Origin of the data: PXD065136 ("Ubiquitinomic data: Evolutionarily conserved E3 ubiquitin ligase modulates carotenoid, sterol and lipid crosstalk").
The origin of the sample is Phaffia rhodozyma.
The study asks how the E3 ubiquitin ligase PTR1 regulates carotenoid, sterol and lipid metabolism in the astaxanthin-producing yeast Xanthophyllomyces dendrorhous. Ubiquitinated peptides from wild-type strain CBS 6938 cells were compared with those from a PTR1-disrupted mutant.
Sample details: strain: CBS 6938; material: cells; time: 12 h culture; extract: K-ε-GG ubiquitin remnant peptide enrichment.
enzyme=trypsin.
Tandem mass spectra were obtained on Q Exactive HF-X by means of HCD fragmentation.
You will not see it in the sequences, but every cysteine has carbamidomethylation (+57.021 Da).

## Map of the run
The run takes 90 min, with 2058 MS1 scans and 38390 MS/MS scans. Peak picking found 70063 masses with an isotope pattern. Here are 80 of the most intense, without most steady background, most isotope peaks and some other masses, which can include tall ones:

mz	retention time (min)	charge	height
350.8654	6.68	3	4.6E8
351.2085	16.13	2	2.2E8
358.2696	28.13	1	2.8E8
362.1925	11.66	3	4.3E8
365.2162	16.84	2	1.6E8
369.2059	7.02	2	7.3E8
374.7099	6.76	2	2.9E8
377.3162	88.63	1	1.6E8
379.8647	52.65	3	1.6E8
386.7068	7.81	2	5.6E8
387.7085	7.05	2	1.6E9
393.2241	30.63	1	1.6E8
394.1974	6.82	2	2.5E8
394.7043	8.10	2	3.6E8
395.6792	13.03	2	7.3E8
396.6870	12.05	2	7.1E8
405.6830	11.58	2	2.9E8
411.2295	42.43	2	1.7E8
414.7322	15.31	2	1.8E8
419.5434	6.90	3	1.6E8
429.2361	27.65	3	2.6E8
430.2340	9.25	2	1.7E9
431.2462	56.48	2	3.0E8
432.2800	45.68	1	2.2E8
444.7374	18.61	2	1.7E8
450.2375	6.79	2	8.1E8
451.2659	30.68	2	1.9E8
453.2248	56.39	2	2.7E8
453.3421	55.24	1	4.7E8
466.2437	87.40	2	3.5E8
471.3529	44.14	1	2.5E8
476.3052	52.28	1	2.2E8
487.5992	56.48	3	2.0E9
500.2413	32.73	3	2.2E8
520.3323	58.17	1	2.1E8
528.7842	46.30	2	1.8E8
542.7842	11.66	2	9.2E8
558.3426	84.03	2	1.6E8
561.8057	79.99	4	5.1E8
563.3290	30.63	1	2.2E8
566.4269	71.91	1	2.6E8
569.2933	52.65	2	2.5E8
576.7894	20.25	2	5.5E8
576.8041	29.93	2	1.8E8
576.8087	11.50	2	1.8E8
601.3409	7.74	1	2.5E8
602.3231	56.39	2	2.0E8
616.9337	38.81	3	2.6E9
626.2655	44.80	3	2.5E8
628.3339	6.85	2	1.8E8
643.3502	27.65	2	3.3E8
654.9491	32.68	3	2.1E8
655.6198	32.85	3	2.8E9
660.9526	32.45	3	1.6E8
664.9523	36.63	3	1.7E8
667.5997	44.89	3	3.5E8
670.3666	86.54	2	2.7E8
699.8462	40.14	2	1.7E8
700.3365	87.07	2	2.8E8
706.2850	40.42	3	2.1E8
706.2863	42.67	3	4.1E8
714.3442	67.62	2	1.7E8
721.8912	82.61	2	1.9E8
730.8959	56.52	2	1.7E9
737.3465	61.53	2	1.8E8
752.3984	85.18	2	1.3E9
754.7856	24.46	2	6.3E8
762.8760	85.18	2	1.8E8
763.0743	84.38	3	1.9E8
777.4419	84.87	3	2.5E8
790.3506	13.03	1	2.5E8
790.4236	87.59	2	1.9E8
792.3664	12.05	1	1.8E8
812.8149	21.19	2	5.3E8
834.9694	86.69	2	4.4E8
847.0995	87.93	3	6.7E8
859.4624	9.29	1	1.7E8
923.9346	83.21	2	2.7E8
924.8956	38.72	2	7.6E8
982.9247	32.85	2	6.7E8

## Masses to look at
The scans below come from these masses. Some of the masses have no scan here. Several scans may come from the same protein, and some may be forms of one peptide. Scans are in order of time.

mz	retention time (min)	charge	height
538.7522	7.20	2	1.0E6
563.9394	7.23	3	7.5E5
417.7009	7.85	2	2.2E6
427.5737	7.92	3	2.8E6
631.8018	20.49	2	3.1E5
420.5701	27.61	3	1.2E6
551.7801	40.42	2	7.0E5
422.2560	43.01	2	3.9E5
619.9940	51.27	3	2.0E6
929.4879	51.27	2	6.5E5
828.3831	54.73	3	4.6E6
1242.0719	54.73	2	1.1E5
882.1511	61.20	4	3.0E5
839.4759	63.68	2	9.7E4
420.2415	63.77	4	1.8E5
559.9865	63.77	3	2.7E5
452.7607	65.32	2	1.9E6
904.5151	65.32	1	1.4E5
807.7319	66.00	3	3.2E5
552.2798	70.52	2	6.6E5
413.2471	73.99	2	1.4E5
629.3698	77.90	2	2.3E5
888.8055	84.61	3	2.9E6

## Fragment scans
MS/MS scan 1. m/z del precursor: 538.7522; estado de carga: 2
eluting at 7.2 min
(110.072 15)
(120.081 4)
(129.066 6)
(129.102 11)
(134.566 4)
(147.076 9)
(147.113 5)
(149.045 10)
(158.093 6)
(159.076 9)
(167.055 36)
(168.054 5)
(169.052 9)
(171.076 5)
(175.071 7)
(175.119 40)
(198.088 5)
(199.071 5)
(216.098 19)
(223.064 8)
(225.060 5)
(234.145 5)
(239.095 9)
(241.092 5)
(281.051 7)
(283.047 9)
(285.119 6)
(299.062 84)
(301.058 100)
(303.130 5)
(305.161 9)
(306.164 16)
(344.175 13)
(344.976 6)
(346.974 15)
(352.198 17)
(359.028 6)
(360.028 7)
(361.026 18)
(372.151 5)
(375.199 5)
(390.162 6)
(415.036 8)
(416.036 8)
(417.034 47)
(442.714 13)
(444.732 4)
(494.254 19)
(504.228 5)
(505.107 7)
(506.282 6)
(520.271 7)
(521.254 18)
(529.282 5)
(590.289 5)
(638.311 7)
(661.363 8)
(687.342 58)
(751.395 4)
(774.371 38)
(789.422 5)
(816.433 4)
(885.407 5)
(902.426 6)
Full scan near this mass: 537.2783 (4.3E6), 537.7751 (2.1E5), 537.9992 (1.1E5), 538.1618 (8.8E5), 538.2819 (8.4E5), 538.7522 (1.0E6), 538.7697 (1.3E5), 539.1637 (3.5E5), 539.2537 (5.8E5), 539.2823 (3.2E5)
Assignments: y1 +R at 175.119, y3 +AE at 375.199, y5 +SQ at 590.289, y6 +P at 687.342, y6 2+ at 344.175, y7 +S at 774.371, y8 +Q at 902.426, b2 +SS at 175.071, b3 +Q at 303.130, b4 +S at 390.162, y1-NH3 at 158.093, y8-NH3 at 885.407, y8-H2O 2+ at 442.714, b3-H2O at 285.119, b4-H2O at 372.151, a2 at 147.076
Suggested sequence: SSQSPSQAER
Confidence: almost certain, 99%
Close rivals: none found
Source protein: Transcription regulator HTH, APSES-type DNA-binding domain (A0A0F7SRB8, Phaffia rhodozyma)

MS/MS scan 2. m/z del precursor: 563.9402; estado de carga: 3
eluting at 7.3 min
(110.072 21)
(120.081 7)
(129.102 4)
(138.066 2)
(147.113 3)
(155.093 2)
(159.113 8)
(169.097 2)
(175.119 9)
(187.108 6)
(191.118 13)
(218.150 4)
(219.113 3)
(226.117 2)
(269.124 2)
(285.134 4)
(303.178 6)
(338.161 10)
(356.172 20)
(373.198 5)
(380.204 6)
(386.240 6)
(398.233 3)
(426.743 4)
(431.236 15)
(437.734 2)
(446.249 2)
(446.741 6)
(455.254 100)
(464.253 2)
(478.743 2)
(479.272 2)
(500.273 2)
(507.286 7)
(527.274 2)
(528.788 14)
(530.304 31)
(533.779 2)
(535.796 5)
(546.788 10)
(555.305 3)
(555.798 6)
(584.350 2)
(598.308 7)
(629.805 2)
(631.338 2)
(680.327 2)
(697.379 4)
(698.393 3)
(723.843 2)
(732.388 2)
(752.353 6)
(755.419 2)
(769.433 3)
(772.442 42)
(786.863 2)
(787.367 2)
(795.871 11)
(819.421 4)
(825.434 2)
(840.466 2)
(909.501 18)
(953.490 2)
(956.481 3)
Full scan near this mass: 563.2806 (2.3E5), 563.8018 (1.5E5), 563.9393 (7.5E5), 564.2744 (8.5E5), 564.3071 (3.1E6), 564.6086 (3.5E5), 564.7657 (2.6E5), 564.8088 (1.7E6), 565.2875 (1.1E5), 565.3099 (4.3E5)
Assignments: y1 +K at 147.113, y2 +A at 218.150, y4 +PA at 386.240, y7 +GST at 631.338, y8 +T at 732.388, y9 +S at 819.421, y10 +H at 956.481, y10 2+ at 478.743, y13 2+ +SSQ at 629.805, y14 2+ +T at 680.327, y15 2+ +S at 723.843, y16 2+ +G at 752.353, y17 2+ +S at 795.871, b2 +VS at 187.108, y1-H2O at 129.102, y17-H2O 2+ at 786.863, b2-H2O at 169.097, b3-H2O at 226.117, a2 at 159.113, imm(H) at 110.072, y17-H2O 2+ isotope at 787.367
Suggested sequence: VSGSTSSQHSTGSTPAAK
Confidence: almost certain, 99%
Close rivals: none found
Source protein: Transcription regulator HTH, APSES-type DNA-binding domain (A0A0F7SRB8, Phaffia rhodozyma)

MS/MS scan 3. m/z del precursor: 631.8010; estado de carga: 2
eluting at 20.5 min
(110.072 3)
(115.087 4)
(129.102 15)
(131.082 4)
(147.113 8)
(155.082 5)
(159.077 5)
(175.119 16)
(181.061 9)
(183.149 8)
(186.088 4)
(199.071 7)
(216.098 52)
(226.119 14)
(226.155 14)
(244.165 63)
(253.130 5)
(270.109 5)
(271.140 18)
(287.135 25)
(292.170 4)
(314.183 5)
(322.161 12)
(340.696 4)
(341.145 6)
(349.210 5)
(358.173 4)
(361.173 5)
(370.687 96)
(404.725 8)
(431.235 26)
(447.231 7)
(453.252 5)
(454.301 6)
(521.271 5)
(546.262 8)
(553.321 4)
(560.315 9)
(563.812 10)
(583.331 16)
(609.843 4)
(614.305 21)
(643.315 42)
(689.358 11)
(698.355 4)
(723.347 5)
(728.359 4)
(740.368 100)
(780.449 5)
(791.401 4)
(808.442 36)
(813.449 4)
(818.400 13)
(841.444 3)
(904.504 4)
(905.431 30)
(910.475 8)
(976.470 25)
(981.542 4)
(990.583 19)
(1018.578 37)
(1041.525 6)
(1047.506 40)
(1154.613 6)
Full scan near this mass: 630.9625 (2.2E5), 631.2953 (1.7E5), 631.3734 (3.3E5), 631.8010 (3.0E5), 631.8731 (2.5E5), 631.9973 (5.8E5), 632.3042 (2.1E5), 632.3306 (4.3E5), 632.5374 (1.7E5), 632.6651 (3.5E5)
Assignments: y1 +R at 175.119, y4 +NAS at 447.231, y5 +L at 560.315, y6 +E at 689.358, y7 +E at 818.400, y8 +S at 905.431, y9 +A at 976.470, y10 +A at 1047.506, b2 +SQ at 216.098, b3 +A at 287.135, b4 +A at 358.173, b2-NH3 at 199.071, b3-NH3 at 270.109, b4-NH3 at 341.145, int. QAA at 271.140
Suggested sequence: SQAASEELNASR
Confidence: almost certain, 99%
Close rivals: none found
Source protein: Transcription regulator HTH, APSES-type DNA-binding domain (A0A0F7SRB8, Phaffia rhodozyma)

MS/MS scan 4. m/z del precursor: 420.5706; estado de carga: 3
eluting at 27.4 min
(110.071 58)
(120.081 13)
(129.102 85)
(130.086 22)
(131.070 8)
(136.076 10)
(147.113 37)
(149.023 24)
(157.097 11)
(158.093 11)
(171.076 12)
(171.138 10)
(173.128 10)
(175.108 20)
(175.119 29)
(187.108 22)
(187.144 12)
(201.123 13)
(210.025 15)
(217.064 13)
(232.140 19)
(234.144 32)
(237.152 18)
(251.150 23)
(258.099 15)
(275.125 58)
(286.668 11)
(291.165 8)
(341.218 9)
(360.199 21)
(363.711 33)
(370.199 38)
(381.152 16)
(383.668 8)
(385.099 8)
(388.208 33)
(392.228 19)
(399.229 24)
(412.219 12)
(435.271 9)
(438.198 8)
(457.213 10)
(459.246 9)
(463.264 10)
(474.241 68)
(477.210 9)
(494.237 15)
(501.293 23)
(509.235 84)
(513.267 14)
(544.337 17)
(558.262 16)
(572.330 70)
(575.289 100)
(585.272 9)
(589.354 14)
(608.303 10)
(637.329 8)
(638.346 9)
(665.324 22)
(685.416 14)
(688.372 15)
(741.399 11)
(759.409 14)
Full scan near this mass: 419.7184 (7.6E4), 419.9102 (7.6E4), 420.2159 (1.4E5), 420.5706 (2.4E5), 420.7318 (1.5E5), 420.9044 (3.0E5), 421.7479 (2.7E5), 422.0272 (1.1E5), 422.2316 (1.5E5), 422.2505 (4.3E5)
Assignments: y1 +R at 175.119, y2 +G at 232.140, y3 +Q at 360.199, y4 +N at 474.241, y5 +T at 575.289, y6 +L at 688.372, y7 +A at 759.409, b2 +HH at 275.125, b3 +L at 388.208, b4 +L at 501.293, b4 2+ at 251.150, b5 +A at 572.330, b5 2+ at 286.668, b6 +L at 685.416, y1-NH3 at 158.093, y4-NH3 at 457.213, y5-NH3 at 558.262, y7-H2O at 741.399, b3-H2O at 370.199, a5 at 544.337, int. HLLA at 435.271, imm(H) at 110.071
Suggested sequence: HHLLALTNQGR
Confidence: almost certain, 99%
Close rivals: none found
Source protein: FOG: RCC1 domain (A0A0F7SFM5, Phaffia rhodozyma)

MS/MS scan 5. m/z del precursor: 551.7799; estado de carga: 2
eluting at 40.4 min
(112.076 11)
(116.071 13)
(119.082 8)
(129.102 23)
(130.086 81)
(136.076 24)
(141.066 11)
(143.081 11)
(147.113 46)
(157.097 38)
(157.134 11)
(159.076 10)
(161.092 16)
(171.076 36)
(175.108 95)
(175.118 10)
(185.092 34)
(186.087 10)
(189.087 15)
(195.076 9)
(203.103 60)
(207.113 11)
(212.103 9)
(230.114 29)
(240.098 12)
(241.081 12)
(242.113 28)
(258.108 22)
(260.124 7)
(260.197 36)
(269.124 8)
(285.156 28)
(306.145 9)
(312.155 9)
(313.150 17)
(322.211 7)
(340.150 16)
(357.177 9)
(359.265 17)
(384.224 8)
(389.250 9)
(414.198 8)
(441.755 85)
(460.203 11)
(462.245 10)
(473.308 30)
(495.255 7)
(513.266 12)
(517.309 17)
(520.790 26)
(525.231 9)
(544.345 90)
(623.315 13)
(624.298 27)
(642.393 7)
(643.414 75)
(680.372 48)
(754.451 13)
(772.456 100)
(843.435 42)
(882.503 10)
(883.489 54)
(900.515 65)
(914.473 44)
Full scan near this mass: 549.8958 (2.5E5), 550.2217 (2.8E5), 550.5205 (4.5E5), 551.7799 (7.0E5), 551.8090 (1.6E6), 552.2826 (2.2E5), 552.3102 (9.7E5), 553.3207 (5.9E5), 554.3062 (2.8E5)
Assignments: y1 +R at 175.118, y3 +TL at 389.250, y4 +Q at 517.309, y5 +Y at 680.372, y6 +Y at 843.435, y7 +A at 914.473, b2 +ST at 189.087, b3 +A at 260.124, b2-H2O at 171.076, b3-H2O at 242.113, a2 at 161.092, imm(Y) at 136.076
Suggested sequence: STAYYQTLR
Confidence: almost certain, 99%
Close rivals: none found
Source protein: Nuclear pore complex, Nup133 component (Sc Nup133) (A0A0F7SFX3, Phaffia rhodozyma)
Looks chimeric with: TTQEVANVLK (2+), giving y1 at 147.113, b2 at 203.103, y2 at 260.197, y3 at 359.265, b4 at 460.203, y4 at 473.308, y5 at 544.345, y6 at 643.414, y7 at 772.456, y8 at 900.515

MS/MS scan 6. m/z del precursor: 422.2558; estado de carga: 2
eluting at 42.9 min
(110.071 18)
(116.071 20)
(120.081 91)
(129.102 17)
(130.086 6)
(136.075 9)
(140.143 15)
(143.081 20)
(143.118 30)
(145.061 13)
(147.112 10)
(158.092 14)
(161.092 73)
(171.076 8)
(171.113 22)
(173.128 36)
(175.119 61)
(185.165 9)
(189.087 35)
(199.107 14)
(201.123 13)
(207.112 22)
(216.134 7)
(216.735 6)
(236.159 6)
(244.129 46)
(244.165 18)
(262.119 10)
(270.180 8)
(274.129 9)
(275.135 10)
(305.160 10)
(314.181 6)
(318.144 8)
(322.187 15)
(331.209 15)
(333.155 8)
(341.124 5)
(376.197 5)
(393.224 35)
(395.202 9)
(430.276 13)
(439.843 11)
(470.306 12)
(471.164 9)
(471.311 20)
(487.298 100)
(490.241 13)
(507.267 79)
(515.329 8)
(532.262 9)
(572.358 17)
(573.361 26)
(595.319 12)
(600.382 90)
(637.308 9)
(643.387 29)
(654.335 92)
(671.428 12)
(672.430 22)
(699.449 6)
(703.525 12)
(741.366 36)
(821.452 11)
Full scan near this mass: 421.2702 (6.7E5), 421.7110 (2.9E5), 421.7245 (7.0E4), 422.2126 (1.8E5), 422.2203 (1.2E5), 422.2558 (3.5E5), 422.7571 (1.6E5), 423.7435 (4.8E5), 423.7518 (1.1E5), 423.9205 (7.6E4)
Assignments: y1 +R at 175.119, y3 +GV at 331.209, y4 +V at 430.276, y5 +G at 487.298, y6 +L at 600.382, y7 +V at 699.449, b2 +SG at 145.061, b3 +V at 244.129, y1-NH3 at 158.092, y3-NH3 at 314.181, a3 at 216.134, int. GVL at 270.180
Suggested sequence: SGVLGVGVR
Confidence: almost certain, 99%
Close rivals: none found
Source protein: Nuclear pore complex, Nup133 component (Sc Nup133) (A0A0F7SFX3, Phaffia rhodozyma)

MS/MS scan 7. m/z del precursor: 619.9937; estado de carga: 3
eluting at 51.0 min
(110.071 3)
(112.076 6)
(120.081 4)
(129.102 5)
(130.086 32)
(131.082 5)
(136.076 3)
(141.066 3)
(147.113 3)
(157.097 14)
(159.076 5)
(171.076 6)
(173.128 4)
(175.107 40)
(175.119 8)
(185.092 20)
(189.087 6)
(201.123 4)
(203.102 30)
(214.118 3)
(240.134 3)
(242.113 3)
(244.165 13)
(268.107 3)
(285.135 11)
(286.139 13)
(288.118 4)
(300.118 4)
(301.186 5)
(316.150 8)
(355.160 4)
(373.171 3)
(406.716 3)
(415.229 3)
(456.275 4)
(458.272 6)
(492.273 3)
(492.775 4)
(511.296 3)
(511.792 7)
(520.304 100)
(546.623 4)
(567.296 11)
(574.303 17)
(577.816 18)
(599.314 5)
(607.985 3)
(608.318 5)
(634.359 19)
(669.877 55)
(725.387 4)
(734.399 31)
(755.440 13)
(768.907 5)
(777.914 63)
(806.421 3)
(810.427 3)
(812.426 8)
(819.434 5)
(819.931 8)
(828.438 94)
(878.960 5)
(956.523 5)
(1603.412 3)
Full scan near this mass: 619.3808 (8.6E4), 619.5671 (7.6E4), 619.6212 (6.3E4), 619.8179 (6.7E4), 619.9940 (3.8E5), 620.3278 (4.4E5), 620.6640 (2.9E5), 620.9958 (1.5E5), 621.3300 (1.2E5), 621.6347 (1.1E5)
Assignments: y1 +R at 175.119, y4 +PVS at 458.272, y7 +PSL at 755.440, y8 2+ +R at 456.275, y9 2+ +Q at 520.304, y10 2+ +D at 577.816, y11 2+ +I at 634.359, y12 2+ +A at 669.877, y13 2+ +E at 734.399, y14 2+ +S at 777.914, y15 2+ +T at 828.438, y16 2+ +T at 878.960, b2 +TT at 203.102, y9-H2O 2+ at 511.296, y9-NH3 2+ at 511.792, y13-H2O 2+ at 725.387, y14-H2O 2+ at 768.907, y15-H2O 2+ at 819.434, y15-NH3 2+ at 819.931, b2-H2O at 185.092, b3-H2O at 286.139, b4-H2O at 373.171, a2 at 175.107, int. TS-H2O at 171.076, int. SL-CO at 173.128, int. TS at 189.087, int. SL at 201.123, int. SEA at 288.118
Suggested sequence: TTTSEAIDQRPSLPVSR
Confidence: almost certain, 99%
Close rivals: none found
Source protein: Transcription regulator HTH, APSES-type DNA-binding domain (A0A0F7SRB8, Phaffia rhodozyma)

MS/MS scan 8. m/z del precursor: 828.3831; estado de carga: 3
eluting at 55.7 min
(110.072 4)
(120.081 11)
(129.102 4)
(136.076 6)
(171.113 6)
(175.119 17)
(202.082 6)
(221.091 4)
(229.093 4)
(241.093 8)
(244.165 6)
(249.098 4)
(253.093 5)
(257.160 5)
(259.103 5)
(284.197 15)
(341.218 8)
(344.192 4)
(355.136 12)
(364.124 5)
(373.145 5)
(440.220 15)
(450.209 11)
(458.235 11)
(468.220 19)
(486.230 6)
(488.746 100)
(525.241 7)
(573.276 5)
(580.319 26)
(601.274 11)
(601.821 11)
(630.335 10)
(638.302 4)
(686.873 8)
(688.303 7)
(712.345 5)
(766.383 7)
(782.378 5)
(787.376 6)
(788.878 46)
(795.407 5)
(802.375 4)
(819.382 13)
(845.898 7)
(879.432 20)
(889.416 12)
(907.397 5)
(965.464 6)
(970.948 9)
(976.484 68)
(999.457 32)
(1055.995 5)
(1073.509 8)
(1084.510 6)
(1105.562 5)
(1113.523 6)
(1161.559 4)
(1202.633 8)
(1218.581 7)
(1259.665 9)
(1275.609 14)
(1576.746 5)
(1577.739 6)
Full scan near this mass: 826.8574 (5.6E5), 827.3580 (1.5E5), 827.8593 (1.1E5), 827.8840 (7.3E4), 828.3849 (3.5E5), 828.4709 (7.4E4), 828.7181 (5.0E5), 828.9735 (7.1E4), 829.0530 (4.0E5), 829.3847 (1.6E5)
Assignments: y1 +R at 175.119, y5 at 580.319, y7 +SD at 782.378, y8 +P at 879.432, y8 2+ at 440.220, y9 +P at 976.484, y9 2+ at 488.746, y12 +GGA at 1161.559, y13 +G at 1218.581, y14 +G at 1275.609, y14 2+ at 638.302, y17 +PGF at 1576.746, y17 2+ at 788.878, y18 2+ +N at 845.898, y19 2+ +S at 889.416, y20 2+ +Y at 970.948, y21 2+ +G at 999.457, y22 2+ +L at 1055.995, y23 2+ +G at 1084.510, b3 +GGS at 202.082, b4 +G at 259.103, b6 +GG at 373.145, b7 +L at 486.230, b11 at 907.397, b4-H2O at 241.093, b6-H2O at 355.136, b7-H2O at 468.220, b8-H2O at 525.241, b9-H2O at 688.303, a7 at 458.235, int. GL at 171.113, int. GY at 221.091, int. GGGG at 229.093, imm(F) at 120.081, imm(Y) at 136.076, y17 isotope at 1577.739
Suggested sequence: GGSGGGLGYSNPGFGGGGAPPSDGGYKR
Confidence: almost certain, 99%
Close rivals: none found
Source protein: U1 small nuclear ribonucleoprotein (RRM superfamily) (A0A0F7ST11, Phaffia rhodozyma)

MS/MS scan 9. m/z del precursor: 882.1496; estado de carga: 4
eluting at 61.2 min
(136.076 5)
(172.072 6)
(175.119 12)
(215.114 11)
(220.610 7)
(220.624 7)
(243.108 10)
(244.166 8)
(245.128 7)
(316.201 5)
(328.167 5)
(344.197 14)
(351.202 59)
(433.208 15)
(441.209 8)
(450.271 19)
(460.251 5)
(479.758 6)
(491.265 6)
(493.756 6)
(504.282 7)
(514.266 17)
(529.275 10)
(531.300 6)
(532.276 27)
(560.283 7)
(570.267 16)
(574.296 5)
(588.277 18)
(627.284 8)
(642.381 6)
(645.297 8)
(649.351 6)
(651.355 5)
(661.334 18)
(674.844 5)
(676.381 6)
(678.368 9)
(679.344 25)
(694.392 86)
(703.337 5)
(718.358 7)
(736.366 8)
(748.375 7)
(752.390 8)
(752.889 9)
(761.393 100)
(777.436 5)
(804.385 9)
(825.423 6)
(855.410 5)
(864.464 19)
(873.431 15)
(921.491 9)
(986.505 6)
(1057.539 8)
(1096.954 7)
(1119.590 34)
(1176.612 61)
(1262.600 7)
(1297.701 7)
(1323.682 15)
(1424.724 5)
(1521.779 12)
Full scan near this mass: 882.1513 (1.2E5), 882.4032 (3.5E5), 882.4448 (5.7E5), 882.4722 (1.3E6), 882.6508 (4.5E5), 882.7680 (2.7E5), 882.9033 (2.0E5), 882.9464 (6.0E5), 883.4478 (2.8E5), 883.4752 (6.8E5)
Assignments: y1 +R at 175.119, y4 +GLD at 460.251, y5 +N at 574.296, y6 +E at 703.337, y7 +T at 804.385, y10 +SEK[GG] at 1262.600, b9 at 986.505, b9 2+ at 493.756, b10 +A at 1057.539, b10 2+ at 529.275, y18-NH3 2+ at 1096.954, b8-H2O at 855.410
Suggested sequence: SNFRPPSSIASTAQNNDDETMSEK[GG]TENGLDR
Confidence: highly likely, 90%
Close rivals: none found
Source protein: Nuclear pore complex, Nup133 component (Sc Nup133) (A0A0F7SFX3, Phaffia rhodozyma)

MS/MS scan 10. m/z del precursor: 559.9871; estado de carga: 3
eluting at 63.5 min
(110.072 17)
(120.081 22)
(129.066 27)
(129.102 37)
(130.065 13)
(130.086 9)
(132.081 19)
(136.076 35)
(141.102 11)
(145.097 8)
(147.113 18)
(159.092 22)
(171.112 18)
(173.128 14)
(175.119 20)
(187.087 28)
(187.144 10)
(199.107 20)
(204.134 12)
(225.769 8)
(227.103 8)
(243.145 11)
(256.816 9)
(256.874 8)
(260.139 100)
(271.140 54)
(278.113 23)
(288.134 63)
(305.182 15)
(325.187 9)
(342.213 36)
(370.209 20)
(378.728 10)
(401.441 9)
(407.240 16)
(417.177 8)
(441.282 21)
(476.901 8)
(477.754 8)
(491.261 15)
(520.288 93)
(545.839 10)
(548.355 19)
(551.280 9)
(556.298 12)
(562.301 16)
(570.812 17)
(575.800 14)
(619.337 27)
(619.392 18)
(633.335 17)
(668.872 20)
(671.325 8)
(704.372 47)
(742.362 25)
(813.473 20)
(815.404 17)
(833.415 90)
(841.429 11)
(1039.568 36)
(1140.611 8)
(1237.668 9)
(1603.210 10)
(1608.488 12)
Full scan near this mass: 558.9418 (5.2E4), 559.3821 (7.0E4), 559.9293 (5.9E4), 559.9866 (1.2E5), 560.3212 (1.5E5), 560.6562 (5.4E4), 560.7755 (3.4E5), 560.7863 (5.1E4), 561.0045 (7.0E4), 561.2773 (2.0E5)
Assignments: y1 +R at 175.119, y4 +FIL at 548.355, y5 +A at 619.392, y6 2+ +H at 378.728, y7 +G at 813.473, y7 2+ at 407.240, y9 +PE at 1039.568, y9 2+ at 520.288, y10 +T at 1140.611, y10 2+ at 570.812, y11 +P at 1237.668, y11 2+ at 619.337, y12 2+ +V at 668.872, b2 +VK[GG] at 342.213, b3 +V at 441.282, y10-NH3 2+ at 562.301, b2-NH3 at 325.187, imm(H) at 110.072, imm(F) at 120.081
Suggested sequence: VK[GG]VPTPEGHAFILR
Confidence: almost certain, 99%
Close rivals: none found
Source protein: Transcription regulator HTH, APSES-type DNA-binding domain (A0A0F7SRB8, Phaffia rhodozyma)
Looks chimeric with: TWEAAAWTGK (2+), giving y1 at 147.113, y2 at 204.134, b2 at 288.134, y3 at 305.182, b3 at 417.177, y4 at 491.261, y6 at 633.335, y7 at 704.372, y8 at 833.415

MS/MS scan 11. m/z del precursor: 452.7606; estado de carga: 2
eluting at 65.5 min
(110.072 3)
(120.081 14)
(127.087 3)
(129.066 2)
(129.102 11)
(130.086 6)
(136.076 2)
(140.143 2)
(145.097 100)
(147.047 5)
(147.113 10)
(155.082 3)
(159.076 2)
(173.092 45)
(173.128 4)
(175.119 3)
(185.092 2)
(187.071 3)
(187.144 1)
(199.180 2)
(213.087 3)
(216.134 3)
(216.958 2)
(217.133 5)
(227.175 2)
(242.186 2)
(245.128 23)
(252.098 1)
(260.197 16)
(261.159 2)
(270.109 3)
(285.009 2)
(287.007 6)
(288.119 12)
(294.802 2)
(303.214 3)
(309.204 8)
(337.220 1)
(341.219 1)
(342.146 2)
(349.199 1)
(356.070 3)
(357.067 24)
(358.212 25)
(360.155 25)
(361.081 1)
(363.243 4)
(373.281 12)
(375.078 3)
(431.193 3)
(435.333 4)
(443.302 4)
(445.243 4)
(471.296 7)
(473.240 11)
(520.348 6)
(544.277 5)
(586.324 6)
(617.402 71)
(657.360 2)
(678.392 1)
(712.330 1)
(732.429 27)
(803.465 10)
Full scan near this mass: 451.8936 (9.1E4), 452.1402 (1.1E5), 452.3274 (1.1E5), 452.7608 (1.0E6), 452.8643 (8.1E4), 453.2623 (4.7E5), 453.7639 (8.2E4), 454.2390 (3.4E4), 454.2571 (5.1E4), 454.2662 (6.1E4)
Assignments: y1 +K at 147.113, y2 +L at 260.197, y3 +I at 373.281, y4 +F at 520.348, y5 +P at 617.402, y5 2+ at 309.204, y6 +D at 732.429, y7 +A at 803.465, b2 +TA at 173.092, b3 +D at 288.119, y1-H2O at 129.102, y1-NH3 at 130.086, y2-H2O at 242.186, b2-H2O at 155.082, b3-H2O at 270.109, a2 at 145.097, int. AD-CO at 159.076, int. DP-CO at 185.092, int. AD at 187.071, int. IL-CO at 199.180, int. DP at 213.087, int. PF-CO at 217.133, int. IL at 227.175, int. PF at 245.128, int. FI at 261.159, int. PFI at 358.212, int. DPF at 360.155, int. ADPF at 431.193, int. PFIL at 471.296, int. DPFI at 473.240, imm(F) at 120.081
Suggested sequence: TADPFILK
Confidence: almost certain, 99%
Close rivals: none found
Source protein: FOG: RCC1 domain (A0A0F7SFM5, Phaffia rhodozyma)

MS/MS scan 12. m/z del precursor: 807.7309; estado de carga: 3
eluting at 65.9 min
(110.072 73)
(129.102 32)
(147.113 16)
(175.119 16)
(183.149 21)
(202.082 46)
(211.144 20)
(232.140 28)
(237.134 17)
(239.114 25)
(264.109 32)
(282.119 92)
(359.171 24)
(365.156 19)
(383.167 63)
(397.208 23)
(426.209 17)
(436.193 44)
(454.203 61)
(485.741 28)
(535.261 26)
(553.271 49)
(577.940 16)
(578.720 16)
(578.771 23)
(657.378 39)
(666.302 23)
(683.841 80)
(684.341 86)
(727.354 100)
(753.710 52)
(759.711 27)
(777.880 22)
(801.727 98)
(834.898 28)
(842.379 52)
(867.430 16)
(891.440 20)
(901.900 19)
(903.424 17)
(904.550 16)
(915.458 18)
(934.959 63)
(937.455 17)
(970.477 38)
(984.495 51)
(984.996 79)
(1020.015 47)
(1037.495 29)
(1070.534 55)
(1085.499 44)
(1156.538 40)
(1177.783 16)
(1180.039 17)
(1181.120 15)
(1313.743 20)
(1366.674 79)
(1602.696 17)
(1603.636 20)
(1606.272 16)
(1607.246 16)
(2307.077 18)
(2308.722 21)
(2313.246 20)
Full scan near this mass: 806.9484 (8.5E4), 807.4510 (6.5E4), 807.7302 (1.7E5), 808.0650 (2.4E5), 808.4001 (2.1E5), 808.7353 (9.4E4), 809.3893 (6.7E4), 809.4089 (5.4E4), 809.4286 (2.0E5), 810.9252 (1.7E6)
Assignments: y1 +R at 175.119, y2 +G at 232.140, y7 at 727.354, y8 +D at 842.379, y9 +K at 970.477, y9 2+ at 485.741, y10 +D at 1085.499, y11 +A at 1156.538, y11 2+ at 578.771, y13 +PL at 1366.674, y13 2+ at 683.841, y15 2+ +TS at 777.880, y16 2+ +N at 834.898, y17 2+ +L at 891.440, y18 2+ +S at 934.959, y19 2+ +V at 984.495, y20 2+ +A at 1020.015, y21 2+ +T at 1070.534, y22 3+ +H at 759.711, b3 +SGH at 282.119, b4 +T at 383.167, b5 +A at 454.203, b6 +V at 553.271, b9 +SLN at 867.430, b3-H2O at 264.109, b4-H2O at 365.156, b5-H2O at 436.193, b6-H2O at 535.261, b11-H2O at 1037.495, a5 at 426.209, prec-H2O 3+ at 801.727, int. PL-CO at 183.149, int. PL at 211.144, int. HT at 239.114, int. PLAD at 397.208, imm(H) at 110.072, y13 2+ isotope at 684.341, y19 2+ isotope at 984.996
Suggested sequence: SGHTAVSLNTSPLADKDGGFAYGR
Confidence: almost certain, 99%
Close rivals: none found
Source protein: FOG: RCC1 domain (A0A0F7SFM5, Phaffia rhodozyma)

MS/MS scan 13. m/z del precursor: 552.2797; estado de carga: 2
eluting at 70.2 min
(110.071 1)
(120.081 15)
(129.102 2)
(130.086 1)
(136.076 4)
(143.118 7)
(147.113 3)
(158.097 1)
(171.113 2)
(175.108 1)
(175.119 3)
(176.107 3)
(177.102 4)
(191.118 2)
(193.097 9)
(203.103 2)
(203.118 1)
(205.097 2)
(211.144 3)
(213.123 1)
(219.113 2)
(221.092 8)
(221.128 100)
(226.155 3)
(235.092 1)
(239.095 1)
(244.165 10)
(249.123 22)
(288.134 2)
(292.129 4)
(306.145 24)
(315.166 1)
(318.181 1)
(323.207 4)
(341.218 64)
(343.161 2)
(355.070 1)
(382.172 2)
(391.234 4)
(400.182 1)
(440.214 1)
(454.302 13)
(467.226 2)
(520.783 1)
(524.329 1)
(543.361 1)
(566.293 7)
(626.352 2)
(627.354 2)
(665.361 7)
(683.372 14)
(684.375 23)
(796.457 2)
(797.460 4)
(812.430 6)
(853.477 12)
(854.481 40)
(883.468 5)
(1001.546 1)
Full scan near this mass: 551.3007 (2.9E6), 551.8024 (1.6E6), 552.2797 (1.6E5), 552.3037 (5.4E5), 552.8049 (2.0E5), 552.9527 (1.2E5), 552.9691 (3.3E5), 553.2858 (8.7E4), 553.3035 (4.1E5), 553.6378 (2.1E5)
Assignments: y1 +R at 175.119, y3 +YE at 467.226, y4 +V at 566.293, y5 +V at 665.361, y6 +F at 812.430, y7 +A at 883.468, b2 +GY at 221.092, b3 +A at 292.129, a2 at 193.097, imm(F) at 120.081, imm(Y) at 136.076
Suggested sequence: GYAFVVYER
Confidence: highly likely, 90%
Close rivals: none found
Source protein: U1 small nuclear ribonucleoprotein (RRM superfamily) (A0A0F7ST11, Phaffia rhodozyma)
Looks chimeric with: TFGIGGDLPPK (2+), giving y1 at 147.113, y2 at 244.165, b2 at 249.123, b3 at 306.145, y3 at 341.218, y4 at 454.302, y6 at 626.352, y7 at 683.372, y8 at 796.457, y9 at 853.477

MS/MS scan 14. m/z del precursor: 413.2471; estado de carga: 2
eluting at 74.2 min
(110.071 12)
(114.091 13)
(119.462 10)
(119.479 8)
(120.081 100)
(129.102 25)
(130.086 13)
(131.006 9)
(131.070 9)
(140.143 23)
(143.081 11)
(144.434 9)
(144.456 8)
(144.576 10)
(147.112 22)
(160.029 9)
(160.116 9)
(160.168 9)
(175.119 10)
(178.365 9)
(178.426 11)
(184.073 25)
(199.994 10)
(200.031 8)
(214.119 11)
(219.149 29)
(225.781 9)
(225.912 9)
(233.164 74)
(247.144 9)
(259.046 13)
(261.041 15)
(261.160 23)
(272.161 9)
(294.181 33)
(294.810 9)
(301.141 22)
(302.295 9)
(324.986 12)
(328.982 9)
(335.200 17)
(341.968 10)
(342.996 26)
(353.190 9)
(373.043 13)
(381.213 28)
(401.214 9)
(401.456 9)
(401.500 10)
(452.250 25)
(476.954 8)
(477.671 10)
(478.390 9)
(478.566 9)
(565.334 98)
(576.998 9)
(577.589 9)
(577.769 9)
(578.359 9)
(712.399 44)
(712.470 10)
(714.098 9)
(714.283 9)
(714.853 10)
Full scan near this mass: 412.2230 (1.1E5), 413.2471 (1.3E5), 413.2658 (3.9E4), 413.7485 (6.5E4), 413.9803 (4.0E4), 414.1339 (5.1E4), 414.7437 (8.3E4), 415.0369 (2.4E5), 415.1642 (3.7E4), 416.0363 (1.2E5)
Assignments: y1 +K at 147.112, y2 +F at 294.181, y3 +S at 381.213, y4 +A at 452.250, y5 +L at 565.334, y6 +F at 712.399, b2 +IF at 261.160, y1-H2O at 129.102, y1-NH3 at 130.086, a2 at 233.164, int. LAS at 272.161, imm(F) at 120.081
Suggested sequence: IFLASFK
Confidence: almost certain, 99%
Close rivals: none found
Source protein: Nuclear pore complex, Nup133 component (Sc Nup133) (A0A0F7SFX3, Phaffia rhodozyma)

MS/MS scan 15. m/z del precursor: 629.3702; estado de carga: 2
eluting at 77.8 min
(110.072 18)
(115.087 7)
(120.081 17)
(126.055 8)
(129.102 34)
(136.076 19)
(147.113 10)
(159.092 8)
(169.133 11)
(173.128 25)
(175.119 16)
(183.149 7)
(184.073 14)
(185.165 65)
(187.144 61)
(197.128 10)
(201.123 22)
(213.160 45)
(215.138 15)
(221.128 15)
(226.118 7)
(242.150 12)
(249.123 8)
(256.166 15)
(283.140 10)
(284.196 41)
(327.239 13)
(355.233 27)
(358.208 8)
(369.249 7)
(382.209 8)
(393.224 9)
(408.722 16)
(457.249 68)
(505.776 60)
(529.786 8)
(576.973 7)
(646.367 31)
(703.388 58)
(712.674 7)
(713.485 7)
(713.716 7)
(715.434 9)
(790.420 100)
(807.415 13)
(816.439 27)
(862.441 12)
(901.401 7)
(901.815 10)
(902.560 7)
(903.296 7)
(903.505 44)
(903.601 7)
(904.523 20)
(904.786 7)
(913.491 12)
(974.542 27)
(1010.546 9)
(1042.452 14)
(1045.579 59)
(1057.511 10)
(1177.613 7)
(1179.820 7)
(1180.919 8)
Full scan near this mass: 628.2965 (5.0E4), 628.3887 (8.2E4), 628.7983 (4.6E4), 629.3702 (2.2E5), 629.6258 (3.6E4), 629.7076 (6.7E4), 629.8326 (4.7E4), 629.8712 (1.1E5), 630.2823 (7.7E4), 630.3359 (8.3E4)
Assignments: y1 +R at 175.119, y3 +AF at 393.224, y6 +PGV at 646.367, y7 +G at 703.388, y8 +S at 790.420, y9 +L at 903.505, y10 +A at 974.542, y11 +A at 1045.579, b2 +LV at 213.160, b3 +A at 284.196, b4 +A at 355.233, a2 at 185.165, a4 at 327.239, int. LS-CO at 173.128, int. LS at 201.123, int. VAA at 242.150, int. AAL at 256.166, imm(F) at 120.081
Suggested sequence: LVAALSGPGVAFR
Confidence: almost certain, 99%
Close rivals: none found
Source protein: FOG: RCC1 domain (A0A0F7SFM5, Phaffia rhodozyma)

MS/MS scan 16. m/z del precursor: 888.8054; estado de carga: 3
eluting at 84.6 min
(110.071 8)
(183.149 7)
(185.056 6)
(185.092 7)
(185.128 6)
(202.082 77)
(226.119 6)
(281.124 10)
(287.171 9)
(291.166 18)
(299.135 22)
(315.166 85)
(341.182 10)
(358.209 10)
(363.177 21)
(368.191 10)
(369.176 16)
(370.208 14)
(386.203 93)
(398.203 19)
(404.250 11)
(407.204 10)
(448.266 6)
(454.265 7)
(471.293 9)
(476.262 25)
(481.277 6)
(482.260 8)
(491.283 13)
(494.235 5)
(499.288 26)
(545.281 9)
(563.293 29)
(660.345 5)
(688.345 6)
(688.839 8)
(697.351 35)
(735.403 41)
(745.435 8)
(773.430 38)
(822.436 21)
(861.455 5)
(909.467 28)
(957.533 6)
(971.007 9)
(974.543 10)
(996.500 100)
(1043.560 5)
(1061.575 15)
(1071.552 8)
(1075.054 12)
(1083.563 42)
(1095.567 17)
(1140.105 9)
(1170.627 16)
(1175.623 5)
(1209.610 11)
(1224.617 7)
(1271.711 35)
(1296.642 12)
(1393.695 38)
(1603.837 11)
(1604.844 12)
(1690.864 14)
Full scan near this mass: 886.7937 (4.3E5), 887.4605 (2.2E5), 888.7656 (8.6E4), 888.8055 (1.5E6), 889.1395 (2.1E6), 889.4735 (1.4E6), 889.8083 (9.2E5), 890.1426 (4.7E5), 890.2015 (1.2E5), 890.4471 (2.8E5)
Assignments: y3 +GSK at 291.166, y4 +L at 404.250, y5 +S at 491.283, y7 +PF at 735.403, y8 +S at 822.436, y9 +S at 909.467, y10 +S at 996.500, y11 +V at 1095.567, y12 +N at 1209.610, y13 +S at 1296.642, y14 +P at 1393.695, y14 2+ at 697.351, y16 +PL at 1603.837, y17 +S at 1690.864, y19 2+ +HI at 971.007, y21 2+ +PQ at 1083.563, y22 2+ +I at 1140.105, y23 2+ +A at 1175.623, b2 +SN at 202.082, b3 +L at 315.166, b4 +A at 386.203, b5 +I at 499.288, b8 +PQH at 861.455, b9 +I at 974.543, b10 +S at 1061.575, b12 +PL at 1271.711, y14-H2O 2+ at 688.345, y14-NH3 2+ at 688.839, y21-NH3 2+ at 1075.054, b2-NH3 at 185.056, b4-H2O at 368.191, b4-NH3 at 369.176, b5-H2O at 481.277, b5-NH3 at 482.260, b10-H2O at 1043.560, a3 at 287.171, a4 at 358.209, a5 at 471.293, int. SP at 185.092, int. LA at 185.128, int. PQ at 226.119, int. PSN-H2O at 281.124, int. PSN at 299.135, int. PQH at 363.177, int. PSNV at 398.203, int. IPQH at 476.262, int. PQHIS at 563.293, int. PQHISP at 660.345, imm(H) at 110.071, y16 isotope at 1604.844
Suggested sequence: SNLAIPQHISPLPSNVSSSPFSLGSK
Confidence: almost certain, 99%
Close rivals: none found
Source protein: FOG: RCC1 domain (A0A0F7SFM5, Phaffia rhodozyma)

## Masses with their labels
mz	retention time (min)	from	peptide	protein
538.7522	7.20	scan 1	SSQSPSQAER	Transcription regulator HTH, APSES-type DNA-binding domain (A0A0F7SRB8)
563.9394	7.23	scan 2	VSGSTSSQHSTGSTPAAK	Transcription regulator HTH, APSES-type DNA-binding domain (A0A0F7SRB8)
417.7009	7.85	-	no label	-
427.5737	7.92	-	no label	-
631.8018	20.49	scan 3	SQAASEELNASR	Transcription regulator HTH, APSES-type DNA-binding domain (A0A0F7SRB8)
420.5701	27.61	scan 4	HHLLALTNQGR	FOG: RCC1 domain (A0A0F7SFM5)
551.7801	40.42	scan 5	STAYYQTLR	Nuclear pore complex, Nup133 component (Sc Nup133) (A0A0F7SFX3)
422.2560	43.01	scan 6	SGVLGVGVR	Nuclear pore complex, Nup133 component (Sc Nup133) (A0A0F7SFX3)
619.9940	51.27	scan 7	TTTSEAIDQRPSLPVSR	Transcription regulator HTH, APSES-type DNA-binding domain (A0A0F7SRB8)
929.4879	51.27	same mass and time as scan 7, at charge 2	TTTSEAIDQRPSLPVSR	Transcription regulator HTH, APSES-type DNA-binding domain (A0A0F7SRB8)
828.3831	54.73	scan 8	GGSGGGLGYSNPGFGGGGAPPSDGGYKR	U1 small nuclear ribonucleoprotein (RRM superfamily) (A0A0F7ST11)
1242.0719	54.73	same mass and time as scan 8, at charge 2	GGSGGGLGYSNPGFGGGGAPPSDGGYKR	U1 small nuclear ribonucleoprotein (RRM superfamily) (A0A0F7ST11)
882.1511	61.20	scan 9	SNFRPPSSIASTAQNNDDETMSEK[GG]TENGLDR	Nuclear pore complex, Nup133 component (Sc Nup133) (A0A0F7SFX3)
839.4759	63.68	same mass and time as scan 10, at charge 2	VK[GG]VPTPEGHAFILR	Transcription regulator HTH, APSES-type DNA-binding domain (A0A0F7SRB8)
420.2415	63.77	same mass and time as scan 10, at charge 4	VK[GG]VPTPEGHAFILR	Transcription regulator HTH, APSES-type DNA-binding domain (A0A0F7SRB8)
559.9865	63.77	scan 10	VK[GG]VPTPEGHAFILR	Transcription regulator HTH, APSES-type DNA-binding domain (A0A0F7SRB8)
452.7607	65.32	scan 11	TADPFILK	FOG: RCC1 domain (A0A0F7SFM5)
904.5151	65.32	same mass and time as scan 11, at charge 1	TADPFILK	FOG: RCC1 domain (A0A0F7SFM5)
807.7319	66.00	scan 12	SGHTAVSLNTSPLADKDGGFAYGR	FOG: RCC1 domain (A0A0F7SFM5)
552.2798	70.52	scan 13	GYAFVVYER	U1 small nuclear ribonucleoprotein (RRM superfamily) (A0A0F7ST11)
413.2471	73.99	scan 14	IFLASFK	Nuclear pore complex, Nup133 component (Sc Nup133) (A0A0F7SFX3)
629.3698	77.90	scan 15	LVAALSGPGVAFR	FOG: RCC1 domain (A0A0F7SFM5)
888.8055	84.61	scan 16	SNLAIPQHISPLPSNVSSSPFSLGSK	FOG: RCC1 domain (A0A0F7SFM5)

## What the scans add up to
- Scans 1, 2, 3, 7 and 10: 5 peptides of Transcription regulator HTH, APSES-type DNA-binding domain (A0A0F7SRB8, Phaffia rhodozyma). These scans cover residues 4-20, 52-65, 160-189 and 198-207 of its 401 residues.
- Scans 4, 11, 12, 15 and 16: 5 peptides of FOG: RCC1 domain (A0A0F7SFM5, Phaffia rhodozyma). These scans cover residues 121-133, 271-281, 345-352, 552-575 and 594-619 of its 681 residues.
- Scans 5, 6, 9 and 14: 4 peptides of Nuclear pore complex, Nup133 component (Sc Nup133) (A0A0F7SFX3, Phaffia rhodozyma). These scans cover residues 45-75, 543-551, 758-764 and 1207-1215 of its 1307 residues.
- Scans 8 and 13: 2 peptides of U1 small nuclear ribonucleoprotein (RRM superfamily) (A0A0F7ST11, Phaffia rhodozyma). These scans cover residues 176-184 and 338-365 of its 385 residues.